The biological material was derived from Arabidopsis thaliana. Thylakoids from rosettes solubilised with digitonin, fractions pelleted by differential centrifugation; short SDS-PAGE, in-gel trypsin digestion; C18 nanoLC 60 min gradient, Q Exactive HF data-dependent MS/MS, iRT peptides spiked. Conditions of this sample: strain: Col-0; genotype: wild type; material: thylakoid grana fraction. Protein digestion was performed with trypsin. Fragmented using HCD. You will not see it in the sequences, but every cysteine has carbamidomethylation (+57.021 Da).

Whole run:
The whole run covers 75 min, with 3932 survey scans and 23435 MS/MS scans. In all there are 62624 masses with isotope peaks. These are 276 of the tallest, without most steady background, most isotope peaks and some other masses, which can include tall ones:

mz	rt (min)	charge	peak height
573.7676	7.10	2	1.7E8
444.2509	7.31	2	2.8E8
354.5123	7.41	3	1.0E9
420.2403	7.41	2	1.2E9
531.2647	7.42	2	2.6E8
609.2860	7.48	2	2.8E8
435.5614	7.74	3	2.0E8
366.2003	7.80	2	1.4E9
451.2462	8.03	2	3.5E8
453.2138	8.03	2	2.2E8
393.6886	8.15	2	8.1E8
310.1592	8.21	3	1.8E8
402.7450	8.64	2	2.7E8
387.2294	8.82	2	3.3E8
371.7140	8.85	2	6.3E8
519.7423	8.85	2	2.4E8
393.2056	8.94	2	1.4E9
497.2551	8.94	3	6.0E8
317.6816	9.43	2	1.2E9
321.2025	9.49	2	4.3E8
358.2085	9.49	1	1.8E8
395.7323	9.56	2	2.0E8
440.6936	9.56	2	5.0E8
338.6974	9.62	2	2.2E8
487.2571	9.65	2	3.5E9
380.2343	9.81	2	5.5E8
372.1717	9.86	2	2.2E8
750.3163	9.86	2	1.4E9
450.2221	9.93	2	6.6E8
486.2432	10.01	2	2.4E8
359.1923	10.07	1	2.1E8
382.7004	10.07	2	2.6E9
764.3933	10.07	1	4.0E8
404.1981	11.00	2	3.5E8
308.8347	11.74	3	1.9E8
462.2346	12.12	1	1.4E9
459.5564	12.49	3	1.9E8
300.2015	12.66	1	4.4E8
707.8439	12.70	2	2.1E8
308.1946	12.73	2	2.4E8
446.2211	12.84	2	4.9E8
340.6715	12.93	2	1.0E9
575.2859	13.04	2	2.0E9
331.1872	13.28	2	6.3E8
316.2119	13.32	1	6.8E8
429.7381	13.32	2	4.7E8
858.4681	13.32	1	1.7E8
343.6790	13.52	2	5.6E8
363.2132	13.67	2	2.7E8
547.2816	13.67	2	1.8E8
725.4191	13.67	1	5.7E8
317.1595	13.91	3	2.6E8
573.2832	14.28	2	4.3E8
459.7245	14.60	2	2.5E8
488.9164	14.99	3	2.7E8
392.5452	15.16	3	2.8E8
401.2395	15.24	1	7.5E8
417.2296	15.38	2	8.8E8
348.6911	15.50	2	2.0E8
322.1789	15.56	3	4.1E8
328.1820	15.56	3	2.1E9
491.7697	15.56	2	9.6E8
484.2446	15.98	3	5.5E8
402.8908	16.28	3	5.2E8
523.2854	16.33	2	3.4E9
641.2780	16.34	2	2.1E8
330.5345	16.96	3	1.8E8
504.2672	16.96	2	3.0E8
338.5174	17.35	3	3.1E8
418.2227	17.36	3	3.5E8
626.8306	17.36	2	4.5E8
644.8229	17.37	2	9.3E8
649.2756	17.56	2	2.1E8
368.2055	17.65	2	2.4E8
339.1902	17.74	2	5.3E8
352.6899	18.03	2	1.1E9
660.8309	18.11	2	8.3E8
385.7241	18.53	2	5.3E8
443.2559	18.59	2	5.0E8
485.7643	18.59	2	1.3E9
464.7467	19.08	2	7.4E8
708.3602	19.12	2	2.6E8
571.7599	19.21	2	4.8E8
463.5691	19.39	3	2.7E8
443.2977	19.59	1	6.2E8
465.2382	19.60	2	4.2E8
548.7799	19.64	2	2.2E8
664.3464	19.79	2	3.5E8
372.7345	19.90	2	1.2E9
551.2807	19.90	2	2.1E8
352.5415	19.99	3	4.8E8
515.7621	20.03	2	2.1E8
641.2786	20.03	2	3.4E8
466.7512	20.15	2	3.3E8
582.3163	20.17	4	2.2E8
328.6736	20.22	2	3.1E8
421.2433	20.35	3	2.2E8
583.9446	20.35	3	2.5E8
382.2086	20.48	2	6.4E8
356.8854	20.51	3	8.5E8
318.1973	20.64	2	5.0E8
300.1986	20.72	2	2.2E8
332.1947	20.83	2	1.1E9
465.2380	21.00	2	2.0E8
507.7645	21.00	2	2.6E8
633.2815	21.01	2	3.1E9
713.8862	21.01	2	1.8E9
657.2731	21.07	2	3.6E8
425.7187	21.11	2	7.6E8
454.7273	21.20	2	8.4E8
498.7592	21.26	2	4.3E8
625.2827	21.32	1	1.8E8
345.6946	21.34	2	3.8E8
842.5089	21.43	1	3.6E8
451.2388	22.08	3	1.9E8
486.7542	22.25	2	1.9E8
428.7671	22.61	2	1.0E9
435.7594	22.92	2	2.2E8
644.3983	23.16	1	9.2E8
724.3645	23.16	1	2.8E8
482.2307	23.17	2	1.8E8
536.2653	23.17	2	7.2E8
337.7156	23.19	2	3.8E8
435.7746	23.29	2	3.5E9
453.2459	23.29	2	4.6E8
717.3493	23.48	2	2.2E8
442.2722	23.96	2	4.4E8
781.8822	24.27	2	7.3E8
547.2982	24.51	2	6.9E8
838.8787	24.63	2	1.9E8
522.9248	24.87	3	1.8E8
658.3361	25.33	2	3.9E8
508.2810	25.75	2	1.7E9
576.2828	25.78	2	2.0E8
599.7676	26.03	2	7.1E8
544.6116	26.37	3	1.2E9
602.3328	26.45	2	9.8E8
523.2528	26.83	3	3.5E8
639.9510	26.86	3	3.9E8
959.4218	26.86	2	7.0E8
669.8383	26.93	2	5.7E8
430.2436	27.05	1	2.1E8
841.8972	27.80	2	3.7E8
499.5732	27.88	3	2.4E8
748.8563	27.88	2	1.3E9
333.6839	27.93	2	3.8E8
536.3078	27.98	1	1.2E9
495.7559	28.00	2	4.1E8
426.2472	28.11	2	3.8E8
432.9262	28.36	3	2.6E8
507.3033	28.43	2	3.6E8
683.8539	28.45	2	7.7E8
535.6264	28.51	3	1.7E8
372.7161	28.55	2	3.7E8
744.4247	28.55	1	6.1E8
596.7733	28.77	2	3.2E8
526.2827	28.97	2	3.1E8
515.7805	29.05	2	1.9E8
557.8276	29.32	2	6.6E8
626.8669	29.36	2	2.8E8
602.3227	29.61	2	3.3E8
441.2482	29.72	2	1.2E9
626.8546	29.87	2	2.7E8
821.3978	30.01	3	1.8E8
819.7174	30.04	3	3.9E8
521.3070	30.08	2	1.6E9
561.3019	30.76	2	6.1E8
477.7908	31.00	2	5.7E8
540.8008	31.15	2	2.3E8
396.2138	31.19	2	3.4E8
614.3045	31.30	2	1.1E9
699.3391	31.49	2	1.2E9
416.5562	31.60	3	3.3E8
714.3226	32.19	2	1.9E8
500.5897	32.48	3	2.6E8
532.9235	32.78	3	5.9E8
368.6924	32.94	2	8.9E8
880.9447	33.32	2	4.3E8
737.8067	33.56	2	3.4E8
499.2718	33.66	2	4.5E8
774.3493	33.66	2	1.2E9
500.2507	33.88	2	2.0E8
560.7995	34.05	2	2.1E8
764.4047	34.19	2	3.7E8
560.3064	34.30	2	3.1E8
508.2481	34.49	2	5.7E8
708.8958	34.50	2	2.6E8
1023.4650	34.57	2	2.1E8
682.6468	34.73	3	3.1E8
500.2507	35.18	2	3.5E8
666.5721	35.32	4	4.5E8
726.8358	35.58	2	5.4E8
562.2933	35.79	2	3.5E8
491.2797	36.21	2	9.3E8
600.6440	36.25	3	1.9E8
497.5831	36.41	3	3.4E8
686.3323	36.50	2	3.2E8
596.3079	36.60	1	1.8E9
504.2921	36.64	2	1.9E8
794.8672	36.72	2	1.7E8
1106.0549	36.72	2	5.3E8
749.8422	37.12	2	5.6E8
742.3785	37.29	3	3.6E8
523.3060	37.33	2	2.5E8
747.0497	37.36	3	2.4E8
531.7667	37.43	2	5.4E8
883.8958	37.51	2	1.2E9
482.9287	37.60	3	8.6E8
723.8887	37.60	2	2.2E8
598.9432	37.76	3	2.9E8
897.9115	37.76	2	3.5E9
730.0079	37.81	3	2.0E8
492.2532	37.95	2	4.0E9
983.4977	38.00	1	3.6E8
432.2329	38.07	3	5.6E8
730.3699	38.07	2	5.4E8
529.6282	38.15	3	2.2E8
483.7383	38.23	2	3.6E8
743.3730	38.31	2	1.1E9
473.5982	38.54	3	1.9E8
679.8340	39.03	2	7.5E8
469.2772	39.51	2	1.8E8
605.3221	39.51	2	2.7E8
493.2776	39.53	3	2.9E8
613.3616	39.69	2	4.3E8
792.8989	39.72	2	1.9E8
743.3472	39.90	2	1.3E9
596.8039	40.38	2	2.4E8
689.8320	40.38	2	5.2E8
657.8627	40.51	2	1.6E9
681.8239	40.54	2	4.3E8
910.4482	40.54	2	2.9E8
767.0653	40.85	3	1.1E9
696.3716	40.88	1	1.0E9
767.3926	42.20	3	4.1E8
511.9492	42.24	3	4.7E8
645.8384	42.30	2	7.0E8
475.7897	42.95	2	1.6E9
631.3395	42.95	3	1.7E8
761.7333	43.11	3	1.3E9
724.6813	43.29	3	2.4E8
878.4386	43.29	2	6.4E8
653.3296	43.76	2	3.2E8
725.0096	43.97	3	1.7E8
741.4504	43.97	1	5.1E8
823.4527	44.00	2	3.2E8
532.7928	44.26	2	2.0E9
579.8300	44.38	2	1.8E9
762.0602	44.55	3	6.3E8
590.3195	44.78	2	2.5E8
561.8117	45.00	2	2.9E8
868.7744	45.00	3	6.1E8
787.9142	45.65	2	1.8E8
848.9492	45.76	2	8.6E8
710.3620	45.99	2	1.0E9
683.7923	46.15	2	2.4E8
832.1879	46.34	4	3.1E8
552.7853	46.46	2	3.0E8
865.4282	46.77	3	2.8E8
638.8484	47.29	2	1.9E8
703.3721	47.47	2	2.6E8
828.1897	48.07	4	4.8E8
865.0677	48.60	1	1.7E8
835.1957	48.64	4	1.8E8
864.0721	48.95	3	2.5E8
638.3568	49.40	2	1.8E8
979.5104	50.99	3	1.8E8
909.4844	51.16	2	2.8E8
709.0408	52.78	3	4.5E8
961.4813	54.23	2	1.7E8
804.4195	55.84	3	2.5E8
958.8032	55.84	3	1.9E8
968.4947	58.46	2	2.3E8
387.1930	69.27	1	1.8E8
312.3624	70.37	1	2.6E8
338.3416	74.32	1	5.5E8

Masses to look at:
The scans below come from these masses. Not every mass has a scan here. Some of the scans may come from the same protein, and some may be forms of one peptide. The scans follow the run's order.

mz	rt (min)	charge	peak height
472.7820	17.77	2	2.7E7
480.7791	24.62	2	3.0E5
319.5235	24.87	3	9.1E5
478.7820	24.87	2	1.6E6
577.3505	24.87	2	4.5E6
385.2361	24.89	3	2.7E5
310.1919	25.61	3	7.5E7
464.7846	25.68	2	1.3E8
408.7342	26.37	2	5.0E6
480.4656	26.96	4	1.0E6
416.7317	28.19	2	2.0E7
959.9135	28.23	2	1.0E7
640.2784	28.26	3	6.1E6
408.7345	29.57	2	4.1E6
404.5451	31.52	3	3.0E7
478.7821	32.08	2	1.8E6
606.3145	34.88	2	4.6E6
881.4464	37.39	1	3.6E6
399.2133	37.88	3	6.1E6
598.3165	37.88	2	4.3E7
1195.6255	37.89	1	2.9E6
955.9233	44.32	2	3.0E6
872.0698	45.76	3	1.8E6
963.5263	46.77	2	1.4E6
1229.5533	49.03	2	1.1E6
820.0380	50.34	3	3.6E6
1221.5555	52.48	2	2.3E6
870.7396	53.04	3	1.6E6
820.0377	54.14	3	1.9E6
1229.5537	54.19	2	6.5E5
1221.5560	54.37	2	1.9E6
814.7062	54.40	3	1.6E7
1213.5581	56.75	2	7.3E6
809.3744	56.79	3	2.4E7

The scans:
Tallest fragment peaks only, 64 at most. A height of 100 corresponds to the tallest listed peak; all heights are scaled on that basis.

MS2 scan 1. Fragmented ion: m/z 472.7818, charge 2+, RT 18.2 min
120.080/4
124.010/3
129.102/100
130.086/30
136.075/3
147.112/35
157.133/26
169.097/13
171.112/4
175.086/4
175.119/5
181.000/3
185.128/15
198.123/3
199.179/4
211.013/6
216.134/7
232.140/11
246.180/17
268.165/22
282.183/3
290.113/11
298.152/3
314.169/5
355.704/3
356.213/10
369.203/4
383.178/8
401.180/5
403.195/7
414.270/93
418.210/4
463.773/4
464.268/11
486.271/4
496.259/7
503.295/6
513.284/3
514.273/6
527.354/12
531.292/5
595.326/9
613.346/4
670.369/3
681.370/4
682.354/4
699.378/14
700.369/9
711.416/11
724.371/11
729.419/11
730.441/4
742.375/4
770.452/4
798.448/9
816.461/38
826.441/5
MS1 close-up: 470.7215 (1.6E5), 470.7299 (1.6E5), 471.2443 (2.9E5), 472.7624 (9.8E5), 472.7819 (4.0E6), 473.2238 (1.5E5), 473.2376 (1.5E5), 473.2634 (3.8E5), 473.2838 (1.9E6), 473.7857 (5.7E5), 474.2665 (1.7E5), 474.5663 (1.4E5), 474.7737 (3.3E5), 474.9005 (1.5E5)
Peptide candidates:
1. KSW[+15.9949]IPAVK: fairly high
Peak labels: y1 (147.112), y2 (246.180), y4 (414.270), y5 (527.354), y7 (816.461), b2 (216.134), b3 (418.210), b4 (531.292), b6 (699.378), b7 (798.448), y1-H2O (129.102), y1-NH3 (130.086), b2-H2O (198.123), b3-NH3 (401.180), b4-H2O (513.284), b6-H2O (681.370), b6-NH3 (682.354), a4 (503.295), a7 (770.452), p-H2O++ (463.773), p-NH3++ (464.268), PA internal (169.097), AV internal (171.112), PAV internal (268.165), IPA internal (282.183), SW[+15.9949] internal (290.113), SW[+15.9949]I internal (403.195)

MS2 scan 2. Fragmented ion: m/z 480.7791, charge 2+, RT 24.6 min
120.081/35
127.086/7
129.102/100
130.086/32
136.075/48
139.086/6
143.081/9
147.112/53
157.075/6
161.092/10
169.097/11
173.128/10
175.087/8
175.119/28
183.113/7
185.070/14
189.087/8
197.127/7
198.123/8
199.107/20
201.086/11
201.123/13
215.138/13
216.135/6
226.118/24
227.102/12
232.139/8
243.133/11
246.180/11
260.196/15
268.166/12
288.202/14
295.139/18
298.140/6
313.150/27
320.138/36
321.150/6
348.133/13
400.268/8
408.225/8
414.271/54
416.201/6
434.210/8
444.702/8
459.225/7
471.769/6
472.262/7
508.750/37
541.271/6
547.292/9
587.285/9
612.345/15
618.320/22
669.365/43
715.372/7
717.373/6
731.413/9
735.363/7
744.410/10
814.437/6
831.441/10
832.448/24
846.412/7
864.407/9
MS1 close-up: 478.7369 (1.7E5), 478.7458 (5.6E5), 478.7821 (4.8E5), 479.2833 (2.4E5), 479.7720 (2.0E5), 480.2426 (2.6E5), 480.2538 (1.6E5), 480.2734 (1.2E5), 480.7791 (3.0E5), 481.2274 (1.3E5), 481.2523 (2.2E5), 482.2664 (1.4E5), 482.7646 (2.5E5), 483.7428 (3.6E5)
Relative to scan 1, this peptide measures about 15.99 Da heavier. Recurring here: that scan's b2, y1, y2 and y4. Shifted by that mass: that scan's b3 to 434.210, b4 to 547.292, b6 to 715.372, b7 to 814.437, y7 to 832.448.
Peptide candidates:
1. KSW[+31.9898]IPAVK: fairly high
Peak labels: y1 (147.112), y2 (246.180), y4 (414.271), y7 (832.448), b2 (216.135), b3 (434.210), b4 (547.292), b6 (715.372), b7 (814.437), y1-H2O (129.102), y1-NH3 (130.086), y7-NH3++ (408.225), b2-H2O (198.123), b2-NH3 (199.107), b3-H2O (416.201), p-H2O++ (471.769), p-NH3++ (472.262), PAV internal (268.166)

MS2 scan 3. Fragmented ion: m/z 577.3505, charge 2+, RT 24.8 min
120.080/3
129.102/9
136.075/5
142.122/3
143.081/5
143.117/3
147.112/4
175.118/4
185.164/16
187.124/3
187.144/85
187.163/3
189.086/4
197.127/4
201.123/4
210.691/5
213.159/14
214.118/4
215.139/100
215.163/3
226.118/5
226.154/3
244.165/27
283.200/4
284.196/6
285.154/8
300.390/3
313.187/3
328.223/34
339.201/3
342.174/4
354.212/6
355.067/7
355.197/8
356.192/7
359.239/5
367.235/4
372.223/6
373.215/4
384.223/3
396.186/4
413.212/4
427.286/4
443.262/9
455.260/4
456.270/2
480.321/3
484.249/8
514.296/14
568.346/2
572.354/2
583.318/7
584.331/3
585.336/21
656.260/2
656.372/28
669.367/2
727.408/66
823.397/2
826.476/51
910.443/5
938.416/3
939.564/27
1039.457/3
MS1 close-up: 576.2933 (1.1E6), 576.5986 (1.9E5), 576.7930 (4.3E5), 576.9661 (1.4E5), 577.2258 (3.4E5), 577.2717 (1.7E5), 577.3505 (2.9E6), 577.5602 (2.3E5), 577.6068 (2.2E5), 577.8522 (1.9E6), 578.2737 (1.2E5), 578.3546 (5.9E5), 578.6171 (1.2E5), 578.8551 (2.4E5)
Peptide candidates:
1. TLIVAAAAAQPK: high
Peak labels: y1 (147.112), y2 (244.165), y3 (372.223), y4 (443.262), y5 (514.296), y6 (585.336), y7 (656.372), y8 (727.408), y9 (826.476), y10 (939.564), b2 (215.139), b3 (328.223), b4 (427.286), y1-H2O (129.102), y2-H2O (226.154), y3-H2O (354.212), y3-NH3 (355.197), b2-H2O (197.127), b5-H2O (480.321), a2 (187.144), p-H2O++ (568.346), AA internal (143.081), IV-CO internal (185.164), IV internal (213.159), AAA internal (214.118), QP internal (226.118), IVA internal (284.196), AAAA internal (285.154), VAAA internal (313.187), AAAQ internal (342.174)

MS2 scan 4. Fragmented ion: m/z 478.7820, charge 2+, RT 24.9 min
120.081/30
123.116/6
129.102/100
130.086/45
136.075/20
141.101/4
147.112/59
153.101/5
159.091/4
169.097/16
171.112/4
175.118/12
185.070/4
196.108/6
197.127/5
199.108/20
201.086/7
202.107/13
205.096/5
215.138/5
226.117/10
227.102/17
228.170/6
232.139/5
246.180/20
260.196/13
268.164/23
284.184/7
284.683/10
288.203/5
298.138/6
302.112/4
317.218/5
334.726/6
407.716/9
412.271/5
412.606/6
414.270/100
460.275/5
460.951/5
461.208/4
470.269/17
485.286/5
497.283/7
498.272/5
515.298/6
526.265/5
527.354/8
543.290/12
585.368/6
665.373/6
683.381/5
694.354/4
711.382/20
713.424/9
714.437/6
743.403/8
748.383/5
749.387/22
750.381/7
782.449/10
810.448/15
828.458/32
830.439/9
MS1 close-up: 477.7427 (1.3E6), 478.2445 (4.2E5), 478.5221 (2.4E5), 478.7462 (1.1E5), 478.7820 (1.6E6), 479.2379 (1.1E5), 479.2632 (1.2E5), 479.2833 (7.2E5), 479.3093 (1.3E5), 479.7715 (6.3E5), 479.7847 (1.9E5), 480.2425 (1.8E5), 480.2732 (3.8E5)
Compared with scan 2, the neutral mass is about 3.99 Da lighter. The peaks in common include that scan's y1, y2 and y4. Shifted by that mass: scan 2's b4 to 543.290, b6 to 711.382, b7 to 810.448, y7 to 828.458.
Peptide candidates:
1. KS[+27.9949]WIPAVK: fairly high
Peak labels: y1 (147.112), y2 (246.180), y3 (317.218), y4 (414.270), y5 (527.354), y7 (828.458), b4 (543.290), b6 (711.382), b7 (810.448), y1-H2O (129.102), y1-NH3 (130.086), y2-H2O (228.170), b2-H2O (226.117), b2-NH3 (227.102), b4-NH3 (526.265), b6-NH3 (694.354), a4 (515.298), a6 (683.381), a7 (782.449), p-NH3++ (470.269), PA-CO internal (141.101), PA internal (169.097), AV internal (171.112), PAV internal (268.164), S[+27.9949]W internal (302.112), imm W (159.091)

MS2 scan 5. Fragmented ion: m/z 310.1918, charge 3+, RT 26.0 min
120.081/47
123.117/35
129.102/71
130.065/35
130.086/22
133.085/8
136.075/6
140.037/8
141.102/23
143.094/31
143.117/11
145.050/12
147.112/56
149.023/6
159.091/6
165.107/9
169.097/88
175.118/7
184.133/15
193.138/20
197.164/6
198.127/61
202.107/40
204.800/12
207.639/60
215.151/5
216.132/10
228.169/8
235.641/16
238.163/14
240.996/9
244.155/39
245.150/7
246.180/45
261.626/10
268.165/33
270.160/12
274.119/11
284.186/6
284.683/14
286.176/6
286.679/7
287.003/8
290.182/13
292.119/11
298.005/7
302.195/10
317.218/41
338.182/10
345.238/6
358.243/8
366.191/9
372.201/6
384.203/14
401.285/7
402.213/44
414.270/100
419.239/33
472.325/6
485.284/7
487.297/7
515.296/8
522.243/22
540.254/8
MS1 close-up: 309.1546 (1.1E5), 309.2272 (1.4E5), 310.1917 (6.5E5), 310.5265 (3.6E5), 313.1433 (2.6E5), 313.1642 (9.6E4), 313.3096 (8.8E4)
Compared with scan 1, this peptide measures about 16.00 Da lighter. The peaks in common include that scan's b2, y1, y2 and y4. Shifted by that mass: that scan's b3 to 402.213, b4 to 515.296.
Peptide candidates:
1. KSWIPAVK: high
Peak labels: y1 (147.112), y2 (246.180), y3 (317.218), y4 (414.270), y4++ (207.639), b2 (216.132), b3 (402.213), b4 (515.296), y1-H2O (129.102), y1-NH3 (130.086), y2-H2O (228.169), b3-H2O (384.203), PAV internal (268.165), imm W (159.091)

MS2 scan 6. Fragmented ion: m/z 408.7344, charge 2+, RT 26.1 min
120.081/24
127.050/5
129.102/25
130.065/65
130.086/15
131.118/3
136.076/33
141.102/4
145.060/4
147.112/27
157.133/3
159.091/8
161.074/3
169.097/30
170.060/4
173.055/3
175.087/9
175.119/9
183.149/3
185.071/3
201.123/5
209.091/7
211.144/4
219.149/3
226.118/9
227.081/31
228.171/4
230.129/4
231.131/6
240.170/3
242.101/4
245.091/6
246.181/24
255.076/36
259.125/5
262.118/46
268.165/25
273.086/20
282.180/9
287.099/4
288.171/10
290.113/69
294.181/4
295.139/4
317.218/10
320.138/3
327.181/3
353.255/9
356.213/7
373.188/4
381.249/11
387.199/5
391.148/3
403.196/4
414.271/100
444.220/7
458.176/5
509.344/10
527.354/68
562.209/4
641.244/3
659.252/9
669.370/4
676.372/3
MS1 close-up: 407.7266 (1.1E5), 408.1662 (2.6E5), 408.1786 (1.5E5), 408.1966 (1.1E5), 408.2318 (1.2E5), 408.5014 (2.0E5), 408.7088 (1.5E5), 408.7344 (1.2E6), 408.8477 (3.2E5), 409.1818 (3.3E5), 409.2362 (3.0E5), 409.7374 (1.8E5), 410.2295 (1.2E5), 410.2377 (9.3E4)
Compared with scan 1, the neutral mass is about 128.09 Da lighter. Recurring here: that scan's y1, y2, y4 and y5. Shifted by that mass: scan 1's b3 to 290.113 (b2 here), b4 to 403.196 (b3 here).
Peptide candidates:
1. SW[+15.9949]IPAVK: medium
Peak labels: y1 (147.112), y2 (246.181), y3 (317.218), y4 (414.271), y5 (527.354), b2 (290.113), b3 (403.196), y1-H2O (129.102), y1-NH3 (130.086), y2-H2O (228.171), a2 (262.118), PA-CO internal (141.102), PA internal (169.097), IP-CO internal (183.149), IP internal (211.144), PAV internal (268.165), IPA internal (282.180), IPAV internal (381.249), imm W (159.091)

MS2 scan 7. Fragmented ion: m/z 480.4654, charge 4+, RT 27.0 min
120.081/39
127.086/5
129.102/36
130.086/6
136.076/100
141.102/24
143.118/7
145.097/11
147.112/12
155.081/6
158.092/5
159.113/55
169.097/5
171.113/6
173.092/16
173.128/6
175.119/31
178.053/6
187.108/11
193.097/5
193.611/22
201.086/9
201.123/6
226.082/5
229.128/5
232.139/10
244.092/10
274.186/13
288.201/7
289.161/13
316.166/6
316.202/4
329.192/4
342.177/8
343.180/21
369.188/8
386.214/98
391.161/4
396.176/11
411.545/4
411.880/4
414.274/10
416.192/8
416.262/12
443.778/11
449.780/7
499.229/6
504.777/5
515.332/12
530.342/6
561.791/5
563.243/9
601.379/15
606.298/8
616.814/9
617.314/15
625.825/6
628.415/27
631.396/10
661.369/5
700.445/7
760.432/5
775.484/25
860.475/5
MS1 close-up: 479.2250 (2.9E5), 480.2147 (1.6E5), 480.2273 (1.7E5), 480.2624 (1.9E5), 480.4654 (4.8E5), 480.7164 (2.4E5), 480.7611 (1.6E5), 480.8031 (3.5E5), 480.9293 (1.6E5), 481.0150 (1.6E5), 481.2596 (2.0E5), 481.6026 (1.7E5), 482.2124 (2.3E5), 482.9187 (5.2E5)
Peptide candidates:
1. TAENFANYTGDQGYPGGR at M+1: fairly high
Peak labels: y1 (175.119), y2 (232.139), y3 (289.161), y4 (386.214), y4++ (193.611), y6 (606.298), b2 (173.092), b5 (563.243), y1-NH3 (158.092), y4-NH3 (369.188), y8-H2O++ (416.192), b2-H2O (155.081), a2 (145.097), AE internal (201.086), EN-H2O internal (226.082), EN internal (244.092), ENF internal (391.161), imm F (120.081), imm Y (136.076)

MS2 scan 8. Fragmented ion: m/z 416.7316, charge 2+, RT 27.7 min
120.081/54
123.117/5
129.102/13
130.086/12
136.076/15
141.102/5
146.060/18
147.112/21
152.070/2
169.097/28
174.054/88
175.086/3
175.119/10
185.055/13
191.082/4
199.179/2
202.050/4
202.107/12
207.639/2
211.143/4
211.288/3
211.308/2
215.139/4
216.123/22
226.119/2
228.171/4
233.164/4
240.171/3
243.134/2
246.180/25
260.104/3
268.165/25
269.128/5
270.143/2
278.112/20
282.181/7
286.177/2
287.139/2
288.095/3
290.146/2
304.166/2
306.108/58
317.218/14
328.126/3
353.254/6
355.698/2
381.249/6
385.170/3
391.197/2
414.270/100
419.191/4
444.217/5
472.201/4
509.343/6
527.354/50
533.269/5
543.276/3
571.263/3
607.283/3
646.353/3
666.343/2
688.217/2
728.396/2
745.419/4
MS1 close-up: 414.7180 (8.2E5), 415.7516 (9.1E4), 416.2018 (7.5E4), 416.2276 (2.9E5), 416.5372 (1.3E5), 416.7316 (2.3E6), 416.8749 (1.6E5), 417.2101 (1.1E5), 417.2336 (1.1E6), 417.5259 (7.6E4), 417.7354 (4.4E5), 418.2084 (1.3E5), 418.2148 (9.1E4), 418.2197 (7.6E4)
Compared with scan 2, the neutral mass is about 128.10 Da lighter. The peaks in common include scan 2's y1, y2 and y4. Shifted by that mass: scan 2's b3 to 306.108 (b2 here), b4 to 419.191 (b3 here).
Peptide candidates:
1. SW[+31.9898]IPAVK: fairly high
Peak labels: y1 (147.112), y2 (246.180), y3 (317.218), y4 (414.270), y4++ (207.639), y5 (527.354), y6 (745.419), b2 (306.108), b3 (419.191), y1-H2O (129.102), y1-NH3 (130.086), y2-H2O (228.171), y6-NH3 (728.396), b2-H2O (288.095), a2 (278.112), a3 (391.197), PA-CO internal (141.102), PA internal (169.097), IP internal (211.143), PAV internal (268.165), IPA internal (282.181), IPAV internal (381.249)

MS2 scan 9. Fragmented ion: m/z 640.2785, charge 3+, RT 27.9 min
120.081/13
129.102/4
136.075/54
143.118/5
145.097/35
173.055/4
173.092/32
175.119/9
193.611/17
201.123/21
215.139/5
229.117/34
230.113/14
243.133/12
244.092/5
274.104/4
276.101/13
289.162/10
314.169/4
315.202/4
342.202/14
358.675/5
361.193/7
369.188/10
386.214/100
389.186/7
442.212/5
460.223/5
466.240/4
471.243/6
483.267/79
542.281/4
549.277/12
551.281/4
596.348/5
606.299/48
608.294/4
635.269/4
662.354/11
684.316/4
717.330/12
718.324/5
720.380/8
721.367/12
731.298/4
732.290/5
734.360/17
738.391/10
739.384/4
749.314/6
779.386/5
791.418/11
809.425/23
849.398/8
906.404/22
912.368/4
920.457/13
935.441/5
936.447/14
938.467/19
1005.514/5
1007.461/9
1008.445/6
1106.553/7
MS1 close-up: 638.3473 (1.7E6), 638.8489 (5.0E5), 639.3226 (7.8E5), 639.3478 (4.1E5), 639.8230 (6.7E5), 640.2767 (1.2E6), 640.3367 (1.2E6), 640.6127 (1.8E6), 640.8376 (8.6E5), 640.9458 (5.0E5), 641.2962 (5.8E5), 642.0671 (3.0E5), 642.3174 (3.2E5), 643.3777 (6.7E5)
Peptide candidates:
1. TAEN[+0.9840]FANYTGDQGYPGGR: fairly high
2. TAENFAN[+0.9840]YTGDQGYPGGR: very low
Peak labels (top candidate): y1 (175.119), y3 (289.162), y4 (386.214), y4++ (193.611), y5 (549.277), y6 (606.299), y7 (734.360), y9 (906.404), y10 (1007.461), b2 (173.092), b6 (635.269), b7 (749.314), b8 (912.368), y4-NH3 (369.188), y7-NH3 (717.330), b7-H2O (731.298), b7-NH3 (732.290), a2 (145.097), GD internal (173.055), DQ internal (244.092), TGD internal (274.104), imm F (120.081), imm Y (136.075)

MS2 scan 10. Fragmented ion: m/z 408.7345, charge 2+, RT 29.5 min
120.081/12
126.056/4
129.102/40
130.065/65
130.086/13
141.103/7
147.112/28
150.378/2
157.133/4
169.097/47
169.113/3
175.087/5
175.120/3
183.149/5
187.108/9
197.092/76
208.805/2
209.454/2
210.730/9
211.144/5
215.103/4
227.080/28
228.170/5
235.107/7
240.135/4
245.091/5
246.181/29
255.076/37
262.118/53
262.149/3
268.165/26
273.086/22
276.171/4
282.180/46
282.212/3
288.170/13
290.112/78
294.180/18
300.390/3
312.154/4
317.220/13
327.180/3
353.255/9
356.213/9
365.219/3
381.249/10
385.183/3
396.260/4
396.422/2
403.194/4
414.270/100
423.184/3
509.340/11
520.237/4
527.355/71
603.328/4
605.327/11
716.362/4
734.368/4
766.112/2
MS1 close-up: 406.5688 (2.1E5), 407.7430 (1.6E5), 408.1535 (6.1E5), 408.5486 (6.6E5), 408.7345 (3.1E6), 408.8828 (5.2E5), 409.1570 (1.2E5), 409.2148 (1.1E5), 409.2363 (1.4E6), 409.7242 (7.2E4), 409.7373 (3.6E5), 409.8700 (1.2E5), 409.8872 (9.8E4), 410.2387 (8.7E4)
Relative to scan 1, the neutral mass is about 128.09 Da lighter. The peaks in common include scan 1's y1, y2, y4 and y5. Moved by the same mass: scan 1's b3 to 290.112 (b2 here), b4 to 403.194 (b3 here).
Peptide candidates:
1. SW[+15.9949]IPAVK: fairly high
Peak labels: y1 (147.112), y2 (246.181), y3 (317.220), y4 (414.270), y5 (527.355), y6++ (365.219), b2 (290.112), b3 (403.194), y1-H2O (129.102), y1-NH3 (130.086), y2-H2O (228.170), y4-H2O (396.260), b3-H2O (385.183), a2 (262.118), PAV internal (268.165), IPA internal (282.180), IPAV internal (381.249)

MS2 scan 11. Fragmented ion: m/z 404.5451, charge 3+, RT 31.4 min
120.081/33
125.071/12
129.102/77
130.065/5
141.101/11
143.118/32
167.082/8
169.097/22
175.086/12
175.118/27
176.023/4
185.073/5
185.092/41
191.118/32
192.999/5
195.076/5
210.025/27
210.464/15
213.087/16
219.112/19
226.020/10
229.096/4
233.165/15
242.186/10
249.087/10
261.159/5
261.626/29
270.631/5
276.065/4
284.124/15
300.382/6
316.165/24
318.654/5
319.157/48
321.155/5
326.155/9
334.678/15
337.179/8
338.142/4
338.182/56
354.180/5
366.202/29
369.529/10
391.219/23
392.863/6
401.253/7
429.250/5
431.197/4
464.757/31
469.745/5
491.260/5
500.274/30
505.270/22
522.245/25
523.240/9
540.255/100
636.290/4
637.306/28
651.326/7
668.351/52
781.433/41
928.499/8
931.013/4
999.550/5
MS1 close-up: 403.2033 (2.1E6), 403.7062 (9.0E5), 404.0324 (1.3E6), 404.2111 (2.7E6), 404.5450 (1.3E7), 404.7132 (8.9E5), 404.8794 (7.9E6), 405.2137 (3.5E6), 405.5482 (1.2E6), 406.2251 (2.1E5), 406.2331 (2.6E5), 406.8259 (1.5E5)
Peptide candidates:
1. DPAFLKW[+15.9949]YR: medium
Peak labels: y1 (175.118), y2 (338.182), y3 (540.255), y3++ (270.631), y4 (668.351), y4++ (334.678), y5 (781.433), y5++ (391.219), y6 (928.499), y6++ (464.757), y7 (999.550), y7++ (500.274), y8+++ (366.202), b2 (213.087), b3 (284.124), b4 (431.197), y2-NH3 (321.155), y3-H2O (522.245), y4-NH3 (651.326), b2-H2O (195.076), a2 (185.092), PA-CO internal (141.101), PA internal (169.097), AF-CO internal (191.118), AF internal (219.112), FL-CO internal (233.165), LK internal (242.186), FL internal (261.159), PAF internal (316.165), PAFL internal (429.250), imm F (120.081)

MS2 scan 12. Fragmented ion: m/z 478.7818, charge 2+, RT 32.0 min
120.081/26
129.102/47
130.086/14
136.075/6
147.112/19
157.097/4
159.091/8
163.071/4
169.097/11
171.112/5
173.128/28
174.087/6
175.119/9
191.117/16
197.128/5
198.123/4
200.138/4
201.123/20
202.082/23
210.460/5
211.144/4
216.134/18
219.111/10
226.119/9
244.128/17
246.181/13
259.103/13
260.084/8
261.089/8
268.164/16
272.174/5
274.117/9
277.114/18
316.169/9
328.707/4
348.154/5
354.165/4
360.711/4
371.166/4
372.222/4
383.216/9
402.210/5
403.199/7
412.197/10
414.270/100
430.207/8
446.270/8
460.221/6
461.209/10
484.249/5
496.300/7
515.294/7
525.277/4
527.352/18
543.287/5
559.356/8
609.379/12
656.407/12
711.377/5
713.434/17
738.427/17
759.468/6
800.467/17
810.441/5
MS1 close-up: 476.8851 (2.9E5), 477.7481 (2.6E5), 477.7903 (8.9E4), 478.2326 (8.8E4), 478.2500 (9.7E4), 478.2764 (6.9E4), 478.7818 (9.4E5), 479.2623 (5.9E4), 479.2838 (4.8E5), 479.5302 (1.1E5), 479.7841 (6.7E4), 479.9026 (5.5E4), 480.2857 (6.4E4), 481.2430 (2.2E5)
Same precursor as scan 4, but 7 min later. A modification may sit on another residue here, which would move the fragments between the two sites. Shared peaks include scan 4's b4, b6, b7, y1, y2, y4 and y5.
Peptide candidates:
1. [+27.9949]-KSWIPAVK: medium
2. K[+27.9949]SWIPAVK: very low
Peak labels (top candidate): y1 (147.112), y2 (246.181), y4 (414.270), y5 (527.352), y6 (713.434), y7 (800.467), b1 (157.097), b2 (244.128), b3 (430.207), b4 (543.287), b6 (711.377), b7 (810.441), y1-NH3 (130.086), b2-H2O (226.119), b3-H2O (412.197), b4-H2O (525.277), a1 (129.102), a2 (216.134), a3 (402.210), a4 (515.294), PA internal (169.097), AV internal (171.112), IP internal (211.144), PAV internal (268.164), SW internal (274.117), imm W (159.091)

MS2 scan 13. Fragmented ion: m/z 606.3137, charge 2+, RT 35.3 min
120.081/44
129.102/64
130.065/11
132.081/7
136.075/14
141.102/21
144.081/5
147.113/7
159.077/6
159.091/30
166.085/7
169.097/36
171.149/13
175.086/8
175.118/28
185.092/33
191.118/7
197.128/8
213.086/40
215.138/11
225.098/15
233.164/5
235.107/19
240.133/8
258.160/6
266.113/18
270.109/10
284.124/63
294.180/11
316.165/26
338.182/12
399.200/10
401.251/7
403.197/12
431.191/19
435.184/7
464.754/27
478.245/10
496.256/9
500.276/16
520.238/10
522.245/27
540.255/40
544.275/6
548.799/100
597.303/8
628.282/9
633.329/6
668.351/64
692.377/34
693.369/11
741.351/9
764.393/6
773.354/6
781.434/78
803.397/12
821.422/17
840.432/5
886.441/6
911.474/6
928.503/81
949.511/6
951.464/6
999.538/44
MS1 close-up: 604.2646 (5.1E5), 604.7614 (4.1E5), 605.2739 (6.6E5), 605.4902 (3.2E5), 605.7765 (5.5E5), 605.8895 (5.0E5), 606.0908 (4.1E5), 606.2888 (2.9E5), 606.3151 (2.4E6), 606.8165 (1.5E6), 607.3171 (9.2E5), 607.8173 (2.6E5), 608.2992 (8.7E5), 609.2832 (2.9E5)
Peptide candidates:
1. DPAFLKW[+15.9949]YR: fairly high
Peak labels: y1 (175.118), y2 (338.182), y3 (540.255), y4 (668.351), y5 (781.434), y6 (928.503), y6++ (464.754), y7 (999.538), y7++ (500.276), y8++ (548.799), b2 (213.086), b3 (284.124), b4 (431.191), b5 (544.275), y3-H2O (522.245), y6-NH3 (911.474), b3-H2O (266.113), a2 (185.092), a4 (403.197), p-H2O++ (597.303), PA-CO internal (141.102), PA internal (169.097), PAF internal (316.165), imm F (120.081), imm Y (136.075), imm W (159.091)

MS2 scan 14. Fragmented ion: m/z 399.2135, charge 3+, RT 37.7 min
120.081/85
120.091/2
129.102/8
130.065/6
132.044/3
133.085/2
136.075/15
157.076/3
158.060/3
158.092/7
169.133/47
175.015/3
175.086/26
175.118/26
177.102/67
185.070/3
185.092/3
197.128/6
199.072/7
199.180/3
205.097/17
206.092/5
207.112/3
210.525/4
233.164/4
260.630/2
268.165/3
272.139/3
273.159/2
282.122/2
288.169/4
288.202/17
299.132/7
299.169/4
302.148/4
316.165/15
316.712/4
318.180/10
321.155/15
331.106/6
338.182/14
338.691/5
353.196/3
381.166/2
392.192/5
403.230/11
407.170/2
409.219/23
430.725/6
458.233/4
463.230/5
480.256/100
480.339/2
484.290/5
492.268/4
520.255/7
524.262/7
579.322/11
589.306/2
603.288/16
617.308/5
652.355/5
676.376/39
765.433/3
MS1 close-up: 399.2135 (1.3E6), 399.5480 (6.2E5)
Compared with scan 13, the neutral mass is about 15.99 Da lighter. Shared peaks include scan 13's y1 and y2. Shifted by that mass: that scan's y3 to 524.262, y4 to 652.355, y5 to 765.433.
Peptide candidates:
1. DPAFLKWYR: high
Peak labels: y1 (175.118), y2 (338.182), y3 (524.262), y4 (652.355), y5 (765.433), y1-NH3 (158.092), y2-NH3 (321.155), a2 (185.092), PAF internal (316.165), imm F (120.081), imm Y (136.075)

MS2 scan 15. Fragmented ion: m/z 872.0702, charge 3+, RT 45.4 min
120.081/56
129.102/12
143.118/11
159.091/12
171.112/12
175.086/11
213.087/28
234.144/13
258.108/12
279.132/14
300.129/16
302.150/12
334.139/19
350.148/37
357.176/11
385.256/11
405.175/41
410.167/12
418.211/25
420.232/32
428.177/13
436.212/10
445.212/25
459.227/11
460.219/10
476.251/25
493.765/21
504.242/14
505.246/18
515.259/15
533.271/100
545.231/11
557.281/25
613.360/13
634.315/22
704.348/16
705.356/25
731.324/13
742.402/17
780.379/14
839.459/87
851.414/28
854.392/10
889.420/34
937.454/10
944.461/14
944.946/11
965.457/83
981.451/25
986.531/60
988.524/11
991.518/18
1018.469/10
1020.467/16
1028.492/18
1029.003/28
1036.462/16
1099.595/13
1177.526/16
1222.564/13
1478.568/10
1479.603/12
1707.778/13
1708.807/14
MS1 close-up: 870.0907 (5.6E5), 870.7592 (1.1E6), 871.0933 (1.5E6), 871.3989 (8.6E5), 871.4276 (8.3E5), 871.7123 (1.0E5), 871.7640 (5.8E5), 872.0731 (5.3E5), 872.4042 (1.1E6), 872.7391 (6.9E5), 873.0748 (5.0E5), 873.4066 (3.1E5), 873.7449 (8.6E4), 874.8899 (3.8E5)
Peptide candidates:
1. RWVDFFNPDSQSVEWATPW[+31.9898]SK: low
2. RWVDFFNPDSQSVEW[+31.9898]ATPWSK: low
Peak labels (top candidate): y2 (234.144), y8 (1036.462), y10 (1222.564), b4 (557.281), b5 (704.348), b6 (851.414), b7 (965.457), b9 (1177.526), b14 (1707.778), b14++ (854.392), y1-H2O (129.102), y7-H2O (889.420), y7-H2O++ (445.212), y8-H2O (1018.469), y17-H2O++ (1020.467), b12-H2O++ (731.324), DFF internal (410.167), PDSQ internal (428.177), imm F (120.081), imm W (159.091)

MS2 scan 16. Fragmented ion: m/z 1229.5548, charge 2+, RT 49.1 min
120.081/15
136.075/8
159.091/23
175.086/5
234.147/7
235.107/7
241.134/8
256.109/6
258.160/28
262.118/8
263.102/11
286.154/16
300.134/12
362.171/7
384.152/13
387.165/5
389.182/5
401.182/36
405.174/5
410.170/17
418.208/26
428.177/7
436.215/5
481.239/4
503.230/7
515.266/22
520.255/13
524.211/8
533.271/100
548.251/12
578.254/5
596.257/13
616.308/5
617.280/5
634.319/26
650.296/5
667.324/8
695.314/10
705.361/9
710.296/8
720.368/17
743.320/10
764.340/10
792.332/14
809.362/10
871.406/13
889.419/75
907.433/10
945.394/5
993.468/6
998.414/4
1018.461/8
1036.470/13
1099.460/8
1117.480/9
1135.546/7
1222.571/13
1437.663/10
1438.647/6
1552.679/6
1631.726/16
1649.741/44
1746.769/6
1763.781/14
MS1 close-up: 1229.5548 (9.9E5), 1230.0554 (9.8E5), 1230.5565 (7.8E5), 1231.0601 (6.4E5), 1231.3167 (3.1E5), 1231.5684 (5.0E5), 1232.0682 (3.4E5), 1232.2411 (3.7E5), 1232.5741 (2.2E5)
Peptide candidates:
1. WVDFFNPDSQSVEWATPW[+31.9898]SK: low
2. WVDFFNPDSQSVEW[+31.9898]ATPWSK: low
Peak labels (top candidate): y2 (234.147), y7 (907.433), y8 (1036.470), y9 (1135.546), y10 (1222.571), y12 (1437.663), y13 (1552.679), y14 (1649.741), y15 (1763.781), b2 (286.154), b3 (401.182), b4 (548.251), b5 (695.314), b6 (809.362), y7-H2O (889.419), y8-H2O (1018.461), y14-H2O (1631.726), y15-NH3 (1746.769), b6-NH3 (792.332), a2 (258.160), a4 (520.255), a5 (667.324), DF-CO internal (235.107), FN internal (262.118), DF internal (263.102), VDF internal (362.171), EWA internal (387.165), DFF internal (410.170), PDSQ internal (428.177), DFFN internal (524.211), imm F (120.081), imm W (159.091)

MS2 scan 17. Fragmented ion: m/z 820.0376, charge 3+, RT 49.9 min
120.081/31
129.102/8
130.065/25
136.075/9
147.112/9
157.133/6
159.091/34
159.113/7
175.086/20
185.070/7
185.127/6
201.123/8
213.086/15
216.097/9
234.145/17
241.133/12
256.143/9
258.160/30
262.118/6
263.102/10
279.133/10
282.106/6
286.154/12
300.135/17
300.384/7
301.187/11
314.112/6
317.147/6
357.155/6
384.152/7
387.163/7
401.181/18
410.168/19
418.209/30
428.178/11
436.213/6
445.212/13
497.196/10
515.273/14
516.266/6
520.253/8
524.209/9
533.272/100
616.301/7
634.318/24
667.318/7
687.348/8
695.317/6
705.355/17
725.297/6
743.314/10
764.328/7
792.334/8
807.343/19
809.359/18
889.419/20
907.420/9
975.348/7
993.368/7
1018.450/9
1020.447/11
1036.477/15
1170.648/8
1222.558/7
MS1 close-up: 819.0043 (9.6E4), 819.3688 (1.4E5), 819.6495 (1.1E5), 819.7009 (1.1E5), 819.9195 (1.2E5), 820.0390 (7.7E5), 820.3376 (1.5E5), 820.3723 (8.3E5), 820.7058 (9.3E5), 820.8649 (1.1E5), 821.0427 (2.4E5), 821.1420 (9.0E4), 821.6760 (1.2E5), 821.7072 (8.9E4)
Peptide candidates:
1. WVDFFNPDSQSVEWATPW[+31.9898]SK: very low
2. WVDFFNPDSQSVEW[+31.9898]ATPWSK: very low
Peak labels (top candidate): y1 (147.112), y2 (234.145), y7 (907.420), y8 (1036.477), y10 (1222.558), b2 (286.154), b3 (401.181), b5 (695.317), b6 (809.359), y1-H2O (129.102), y5-NH3++ (317.147), y7-H2O (889.419), y7-H2O++ (445.212), y8-H2O (1018.450), y17-H2O++ (1020.447), b6-NH3 (792.334), a2 (258.160), a5 (667.318), EWA internal (387.163), DFF internal (410.168), PDSQ internal (428.178), DFFN internal (524.209), imm F (120.081), imm W (159.091)

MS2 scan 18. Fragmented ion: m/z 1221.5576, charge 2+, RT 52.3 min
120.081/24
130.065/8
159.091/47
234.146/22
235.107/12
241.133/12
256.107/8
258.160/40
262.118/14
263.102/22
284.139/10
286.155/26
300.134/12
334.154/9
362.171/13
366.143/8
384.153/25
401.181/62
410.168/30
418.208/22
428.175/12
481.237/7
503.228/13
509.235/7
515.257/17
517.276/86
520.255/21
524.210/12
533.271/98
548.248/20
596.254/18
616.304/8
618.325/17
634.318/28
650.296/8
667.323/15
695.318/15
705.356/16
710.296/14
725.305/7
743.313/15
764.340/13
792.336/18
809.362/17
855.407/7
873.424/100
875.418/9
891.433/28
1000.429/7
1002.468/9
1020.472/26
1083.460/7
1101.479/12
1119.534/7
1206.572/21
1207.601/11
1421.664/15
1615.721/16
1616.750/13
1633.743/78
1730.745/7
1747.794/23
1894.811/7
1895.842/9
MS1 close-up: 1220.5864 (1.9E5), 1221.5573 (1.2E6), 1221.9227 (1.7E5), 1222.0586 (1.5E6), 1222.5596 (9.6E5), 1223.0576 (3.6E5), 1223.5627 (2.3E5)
Peptide candidates:
1. WVDFFNPDSQSVEWATPW[+15.9949]SK: medium
2. WVDFFNPDSQSVEWATP[+15.9949]WSK: very low
Peak labels (top candidate): y2 (234.146), y4 (533.271), y5 (634.318), y6 (705.356), y7 (891.433), y8 (1020.472), y9 (1119.534), y10 (1206.572), y12 (1421.664), y14 (1633.743), y15 (1747.794), b2 (286.155), b3 (401.181), b4 (548.248), b5 (695.318), b6 (809.362), y3-H2O (418.208), y4-H2O (515.257), y5-H2O (616.304), y7-H2O (873.424), y8-H2O (1002.468), y14-H2O (1615.721), y15-NH3 (1730.745), b6-NH3 (792.336), a2 (258.160), a4 (520.255), a5 (667.323), DF-CO internal (235.107), FN internal (262.118), DF internal (263.102), PW[+15.9949] internal (300.134), VDF internal (362.171), DFF internal (410.168), PDSQ internal (428.175), VDFF internal (509.235), DFFN internal (524.210), imm F (120.081), imm W (159.091)

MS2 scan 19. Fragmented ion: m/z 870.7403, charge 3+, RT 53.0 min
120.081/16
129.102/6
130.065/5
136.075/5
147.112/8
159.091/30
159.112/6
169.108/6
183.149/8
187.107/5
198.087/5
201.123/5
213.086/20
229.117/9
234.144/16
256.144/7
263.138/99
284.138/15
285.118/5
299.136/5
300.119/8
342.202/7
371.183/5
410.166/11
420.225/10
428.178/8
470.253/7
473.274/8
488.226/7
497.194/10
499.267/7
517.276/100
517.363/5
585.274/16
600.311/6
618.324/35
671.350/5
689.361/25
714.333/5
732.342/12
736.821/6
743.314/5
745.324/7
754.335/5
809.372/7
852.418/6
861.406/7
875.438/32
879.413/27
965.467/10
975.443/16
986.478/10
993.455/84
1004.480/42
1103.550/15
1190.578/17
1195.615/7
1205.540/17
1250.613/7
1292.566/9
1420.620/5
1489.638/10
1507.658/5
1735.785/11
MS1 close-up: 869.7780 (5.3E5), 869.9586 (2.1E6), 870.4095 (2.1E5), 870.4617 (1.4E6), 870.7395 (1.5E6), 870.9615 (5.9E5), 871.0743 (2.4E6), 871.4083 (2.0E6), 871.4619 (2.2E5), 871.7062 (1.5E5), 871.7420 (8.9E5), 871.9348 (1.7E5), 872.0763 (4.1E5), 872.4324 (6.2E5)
Peptide candidates:
1. [+27.9949]-RWVDFFNPDSQSVEWATPWSK: medium
Peak labels: y1 (147.112), y2 (234.144), y3 (420.225), y4 (517.276), y5 (618.324), y6 (689.361), y7 (875.438), y8 (1004.480), y9 (1103.550), y10 (1190.578), y14++ (809.372), b2 (371.183), b3 (470.253), b4 (585.274), b5 (732.342), b6 (879.413), b7 (993.455), b9 (1205.540), b10 (1292.566), b11 (1420.620), b12 (1507.658), b12++ (754.335), b14 (1735.785), y1-H2O (129.102), y4-H2O (499.267), y5-H2O (600.311), y6-H2O (671.350), y8-H2O (986.478), b4-H2O++ (284.138), b5-H2O (714.333), b6-H2O (861.406), b7-H2O (975.443), b7-H2O++ (488.226), b12-H2O (1489.638), b12-H2O++ (745.324), SV-CO internal (159.112), SV internal (187.107), VE-CO internal (201.123), PD internal (213.086), VE internal (229.117), PDS internal (300.119), PDSQ internal (428.178), imm F (120.081), imm W (159.091)

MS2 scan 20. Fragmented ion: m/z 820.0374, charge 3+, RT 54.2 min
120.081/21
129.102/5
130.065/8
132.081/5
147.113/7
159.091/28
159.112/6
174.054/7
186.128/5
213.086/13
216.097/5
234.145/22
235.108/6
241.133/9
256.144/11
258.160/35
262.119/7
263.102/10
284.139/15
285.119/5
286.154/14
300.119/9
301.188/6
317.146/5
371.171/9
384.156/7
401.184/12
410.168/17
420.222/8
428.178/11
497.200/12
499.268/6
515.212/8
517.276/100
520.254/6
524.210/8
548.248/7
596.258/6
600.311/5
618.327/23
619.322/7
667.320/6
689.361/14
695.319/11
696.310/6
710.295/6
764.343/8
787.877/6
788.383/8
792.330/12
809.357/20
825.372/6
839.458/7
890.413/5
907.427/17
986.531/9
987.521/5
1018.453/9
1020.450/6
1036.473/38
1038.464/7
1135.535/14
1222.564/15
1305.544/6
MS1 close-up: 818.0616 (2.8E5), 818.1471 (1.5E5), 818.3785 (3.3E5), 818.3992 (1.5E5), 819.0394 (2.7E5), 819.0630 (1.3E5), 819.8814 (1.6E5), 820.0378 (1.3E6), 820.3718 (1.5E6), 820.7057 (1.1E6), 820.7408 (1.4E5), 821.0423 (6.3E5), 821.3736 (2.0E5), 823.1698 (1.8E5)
Peptide candidates:
1. WVDFFNPDSQSVEW[+31.9898]ATPWSK: fairly high
Peak labels: y1 (147.113), y2 (234.145), y3 (420.222), y4 (517.276), y5 (618.327), y6 (689.361), y7 (907.427), y8 (1036.473), y9 (1135.535), y10 (1222.564), y14++ (825.372), b2 (286.154), b3 (401.184), b4 (548.248), b5 (695.319), b6 (809.357), y1-H2O (129.102), y4-H2O (499.268), y5-H2O (600.311), y7-NH3 (890.413), y8-H2O (1018.453), y17-H2O++ (1020.450), b6-NH3 (792.330), b11-H2O (1305.544), a2 (258.160), a4 (520.254), a5 (667.320), PD internal (213.086), SQ internal (216.097), DF-CO internal (235.108), PW-CO internal (256.144), FN internal (262.119), DF internal (263.102), PW internal (284.139), PDS internal (300.119), PWS internal (371.171), DFF internal (410.168), PDSQ internal (428.178), PDSQS internal (515.212), DFFN internal (524.210), imm F (120.081), imm W (159.091)

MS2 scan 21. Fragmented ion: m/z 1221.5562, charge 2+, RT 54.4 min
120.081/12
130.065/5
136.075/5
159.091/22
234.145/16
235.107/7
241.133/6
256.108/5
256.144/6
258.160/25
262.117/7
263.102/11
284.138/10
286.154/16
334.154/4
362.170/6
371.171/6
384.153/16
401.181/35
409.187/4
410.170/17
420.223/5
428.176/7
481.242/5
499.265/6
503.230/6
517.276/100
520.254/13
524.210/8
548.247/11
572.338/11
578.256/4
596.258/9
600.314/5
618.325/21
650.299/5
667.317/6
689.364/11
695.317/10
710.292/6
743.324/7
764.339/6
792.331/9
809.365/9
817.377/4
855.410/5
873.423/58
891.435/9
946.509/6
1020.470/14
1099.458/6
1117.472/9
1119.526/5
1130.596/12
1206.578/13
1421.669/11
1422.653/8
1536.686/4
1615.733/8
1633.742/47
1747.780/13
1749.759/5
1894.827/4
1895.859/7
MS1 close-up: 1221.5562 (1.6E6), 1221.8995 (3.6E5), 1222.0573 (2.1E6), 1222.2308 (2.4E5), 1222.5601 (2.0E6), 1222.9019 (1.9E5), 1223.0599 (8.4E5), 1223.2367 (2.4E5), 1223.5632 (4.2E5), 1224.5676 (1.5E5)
Against scan 20, this peptide measures about 15.99 Da lighter. Shared peaks include that scan's b4, b5, b6, y2, y3, y4, y5 and y6. Moved by the same mass, divided by the ion's charge: that scan's y7 to 891.435, y8 to 1020.470, y10 to 1206.578, y14++ to 817.377.
Peptide candidates:
1. WVDFFNPDSQSVEW[+15.9949]ATPWSK: fairly high
Peak labels: y2 (234.145), y3 (420.223), y4 (517.276), y5 (618.325), y6 (689.364), y7 (891.435), y8 (1020.470), y10 (1206.578), y12 (1421.669), y13 (1536.686), y14 (1633.742), y14++ (817.377), y15 (1747.780), y16 (1894.827), b2 (286.154), b3 (401.181), b4 (548.247), b5 (695.317), b6 (809.365), y4-H2O (499.265), y5-H2O (600.314), y7-H2O (873.423), y14-H2O (1615.733), b6-NH3 (792.331), a2 (258.160), a4 (520.254), DF-CO internal (235.107), PW-CO internal (256.144), FN internal (262.117), DF internal (263.102), PW internal (284.138), VDF internal (362.170), PWS internal (371.171), FFN internal (409.187), DFF internal (410.170), PDSQ internal (428.176), DFFN internal (524.210), imm F (120.081), imm W (159.091)

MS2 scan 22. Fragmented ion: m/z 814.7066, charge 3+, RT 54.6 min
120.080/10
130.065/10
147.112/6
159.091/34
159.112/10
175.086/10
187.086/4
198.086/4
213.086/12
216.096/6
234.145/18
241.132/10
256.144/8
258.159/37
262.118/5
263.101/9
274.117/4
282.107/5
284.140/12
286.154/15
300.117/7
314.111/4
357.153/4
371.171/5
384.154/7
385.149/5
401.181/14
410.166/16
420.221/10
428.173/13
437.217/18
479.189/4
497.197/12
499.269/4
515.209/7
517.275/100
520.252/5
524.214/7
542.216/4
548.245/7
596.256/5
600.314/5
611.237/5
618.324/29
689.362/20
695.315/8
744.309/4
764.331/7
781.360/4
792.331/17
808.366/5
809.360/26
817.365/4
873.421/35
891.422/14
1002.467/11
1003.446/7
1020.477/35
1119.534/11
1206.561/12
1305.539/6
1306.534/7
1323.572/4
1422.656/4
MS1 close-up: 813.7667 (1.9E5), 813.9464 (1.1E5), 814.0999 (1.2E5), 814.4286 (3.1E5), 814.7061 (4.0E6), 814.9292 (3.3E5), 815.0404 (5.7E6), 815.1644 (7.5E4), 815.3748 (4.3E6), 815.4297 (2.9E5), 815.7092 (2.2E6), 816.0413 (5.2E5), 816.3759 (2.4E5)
The same neutral mass as scan 21, at another charge and at about the same time. The peaks in common include scan 21's y3, y4, y5, y6, y7, y8, y10 and y14++.
Peptide candidates:
1. WVDFFNPDSQSVEW[+15.9949]ATPWSK: fairly high
Peak labels: y1 (147.112), y2 (234.145), y3 (420.221), y4 (517.275), y5 (618.324), y6 (689.362), y7 (891.422), y8 (1020.477), y9 (1119.534), y10 (1206.561), y14++ (817.365), b2 (286.154), b3 (401.181), b4 (548.245), b5 (695.315), b6 (809.360), b11 (1323.572), b12 (1422.656), y4-H2O (499.269), y5-H2O (600.314), y7-H2O (873.421), y7-H2O++ (437.217), y8-H2O (1002.467), y14-H2O++ (808.366), b6-NH3 (792.331), b8-H2O (1003.446), b11-H2O (1305.539), b11-NH3 (1306.534), a2 (258.159), a4 (520.252), a6 (781.360), SQ-H2O internal (198.086), PD internal (213.086), SQ internal (216.096), PW-CO internal (256.144), FN internal (262.118), DF internal (263.101), W[+15.9949]A internal (274.117), PDS-H2O internal (282.107), PW internal (284.140), PDS internal (300.117), PWS internal (371.171), DFF internal (410.166), PDSQ internal (428.173), PDSQS internal (515.209), DFFN internal (524.214), imm F (120.080), imm W (159.091)

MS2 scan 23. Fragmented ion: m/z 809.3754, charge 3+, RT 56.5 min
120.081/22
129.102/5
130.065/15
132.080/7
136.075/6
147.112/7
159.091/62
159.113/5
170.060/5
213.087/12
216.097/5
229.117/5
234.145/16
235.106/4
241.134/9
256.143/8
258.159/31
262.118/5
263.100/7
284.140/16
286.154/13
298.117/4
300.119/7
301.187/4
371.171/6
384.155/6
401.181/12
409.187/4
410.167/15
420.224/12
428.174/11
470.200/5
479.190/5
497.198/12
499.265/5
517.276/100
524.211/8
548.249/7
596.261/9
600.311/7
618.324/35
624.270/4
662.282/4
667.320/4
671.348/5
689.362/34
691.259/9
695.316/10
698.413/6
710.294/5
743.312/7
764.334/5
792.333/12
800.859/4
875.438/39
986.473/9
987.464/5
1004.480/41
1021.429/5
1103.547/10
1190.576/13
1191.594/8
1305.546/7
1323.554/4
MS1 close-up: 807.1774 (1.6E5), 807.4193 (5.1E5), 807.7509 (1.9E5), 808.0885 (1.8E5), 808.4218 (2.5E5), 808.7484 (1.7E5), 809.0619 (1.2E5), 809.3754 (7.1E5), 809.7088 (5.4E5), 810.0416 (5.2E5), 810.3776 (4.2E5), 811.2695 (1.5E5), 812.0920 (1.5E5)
Relative to scan 21, this peptide measures about 15.99 Da lighter. Recurring here: that scan's b3, b4, b5, y2, y3, y4, y5 and y6. Shifted by that mass: scan 21's y7 to 875.438, y8 to 1004.480, y10 to 1190.576.
Peptide candidates:
1. WVDFFNPDSQSVEWATPWSK: high
Peak labels: y1 (147.112), y2 (234.145), y3 (420.224), y4 (517.276), y5 (618.324), y6 (689.362), y7 (875.438), y8 (1004.480), y9 (1103.547), y10 (1190.576), b2 (286.154), b3 (401.181), b4 (548.249), b5 (695.316), b8 (1021.429), b11 (1323.554), y1-H2O (129.102), y4-H2O (499.265), y5-H2O (600.311), y6-H2O (671.348), y8-H2O (986.473), y8-NH3 (987.464), y14-NH3++ (800.859), b6-NH3 (792.333), b11-H2O (1305.546), a2 (258.159), a5 (667.320), PD internal (213.087), SQ internal (216.097), VE internal (229.117), DF-CO internal (235.106), PW-CO internal (256.143), FN internal (262.118), DF internal (263.100), PW internal (284.140), PDS internal (300.119), PWS internal (371.171), FFN internal (409.187), DFF internal (410.167), PDSQ internal (428.174), DFFN internal (524.211), imm F (120.081), imm W (159.091)

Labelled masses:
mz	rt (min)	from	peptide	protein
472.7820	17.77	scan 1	KSW[+15.9949]IPAVK	Chlorophyll a-b binding protein, chloroplastic (A0A654EA44)
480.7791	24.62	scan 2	KSW[+31.9898]IPAVK	Chlorophyll a-b binding protein, chloroplastic (A0A654EA44)
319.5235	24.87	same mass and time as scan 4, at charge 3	KS[+27.9949]WIPAVK	Chlorophyll a-b binding protein, chloroplastic (A0A654EA44)
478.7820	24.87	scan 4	KS[+27.9949]WIPAVK	Chlorophyll a-b binding protein, chloroplastic (A0A654EA44)
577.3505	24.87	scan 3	TLIVAAAAAQPK	Chlorophyll a-b binding protein, chloroplastic (A0A654EA44)
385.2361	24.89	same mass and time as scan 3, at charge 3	TLIVAAAAAQPK	Chlorophyll a-b binding protein, chloroplastic (A0A654EA44)
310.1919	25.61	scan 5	KSWIPAVK	Chlorophyll a-b binding protein, chloroplastic (A0A654EA44)
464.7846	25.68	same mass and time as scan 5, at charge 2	KSWIPAVK	Chlorophyll a-b binding protein, chloroplastic (A0A654EA44)
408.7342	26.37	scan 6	SW[+15.9949]IPAVK (uncertain)	Chlorophyll a-b binding protein, chloroplastic (A0A654EA44), if the peptide is right
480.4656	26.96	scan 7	TAENFANYTGDQGYPGGR at M+1	Chlorophyll a-b binding protein, chloroplastic (A0A654EA44)
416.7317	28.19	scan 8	SW[+31.9898]IPAVK	Chlorophyll a-b binding protein, chloroplastic (A0A654EA44)
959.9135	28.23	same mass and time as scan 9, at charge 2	TAEN[+0.9840]FANYTGDQGYPGGR (site uncertain)	Chlorophyll a-b binding protein, chloroplastic (A0A654EA44)
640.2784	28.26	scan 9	TAEN[+0.9840]FANYTGDQGYPGGR (site uncertain)	Chlorophyll a-b binding protein, chloroplastic (A0A654EA44)
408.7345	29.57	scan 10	SW[+15.9949]IPAVK	Chlorophyll a-b binding protein, chloroplastic (A0A654EA44)
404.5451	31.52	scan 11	DPAFLKW[+15.9949]YR (uncertain)	Chlorophyll a-b binding protein, chloroplastic (A0A654EA44), if the peptide is right
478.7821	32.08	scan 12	[+27.9949]-KSWIPAVK (site uncertain)	Chlorophyll a-b binding protein, chloroplastic (A0A654EA44)
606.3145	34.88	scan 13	DPAFLKW[+15.9949]YR	Chlorophyll a-b binding protein, chloroplastic (A0A654EA44)
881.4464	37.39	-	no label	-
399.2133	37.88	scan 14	DPAFLKWYR	Chlorophyll a-b binding protein, chloroplastic (A0A654EA44)
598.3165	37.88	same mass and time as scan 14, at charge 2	DPAFLKWYR	Chlorophyll a-b binding protein, chloroplastic (A0A654EA44)
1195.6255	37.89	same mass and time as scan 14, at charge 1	DPAFLKWYR	Chlorophyll a-b binding protein, chloroplastic (A0A654EA44)
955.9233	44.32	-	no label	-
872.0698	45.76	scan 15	RWVDFFNPDSQSVEWATPW[+31.9898]SK (site uncertain)	Chlorophyll a-b binding protein, chloroplastic (A0A654EA44)
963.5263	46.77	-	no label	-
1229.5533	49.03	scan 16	WVDFFNPDSQSVEWATPW[+31.9898]SK (site uncertain)	Chlorophyll a-b binding protein, chloroplastic (A0A654EA44)
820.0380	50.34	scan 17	WVDFFNPDSQSVEWATPW[+31.9898]SK (only a guess)	Chlorophyll a-b binding protein, chloroplastic (A0A654EA44), if the peptide is right
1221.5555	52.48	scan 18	WVDFFNPDSQSVEWATPW[+15.9949]SK (uncertain)	Chlorophyll a-b binding protein, chloroplastic (A0A654EA44), if the peptide is right
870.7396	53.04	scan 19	[+27.9949]-RWVDFFNPDSQSVEWATPWSK (uncertain)	Chlorophyll a-b binding protein, chloroplastic (A0A654EA44), if the peptide is right
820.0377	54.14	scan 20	WVDFFNPDSQSVEW[+31.9898]ATPWSK	Chlorophyll a-b binding protein, chloroplastic (A0A654EA44)
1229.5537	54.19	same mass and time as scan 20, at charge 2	WVDFFNPDSQSVEW[+31.9898]ATPWSK	Chlorophyll a-b binding protein, chloroplastic (A0A654EA44)
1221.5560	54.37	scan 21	WVDFFNPDSQSVEW[+15.9949]ATPWSK	Chlorophyll a-b binding protein, chloroplastic (A0A654EA44)
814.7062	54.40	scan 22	WVDFFNPDSQSVEW[+15.9949]ATPWSK	Chlorophyll a-b binding protein, chloroplastic (A0A654EA44)
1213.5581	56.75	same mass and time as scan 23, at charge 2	WVDFFNPDSQSVEWATPWSK	Chlorophyll a-b binding protein, chloroplastic (A0A654EA44)
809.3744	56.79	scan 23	WVDFFNPDSQSVEWATPWSK	Chlorophyll a-b binding protein, chloroplastic (A0A654EA44)

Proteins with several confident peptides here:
- Scans 1, 2, 3, 4, 5, 7, 8, 9, 10, 12, 13, 14, 15, 16, 20, 21, 22 and 23: 7 peptides of Chlorophyll a-b binding protein, chloroplastic (AN1_LOCUS1714, A0A654EA44). These scans cover residues 43-62, 91-99 and 160-198 of its 258 residues. Scans 6, 11, 17, 18 and 19 may belong here too.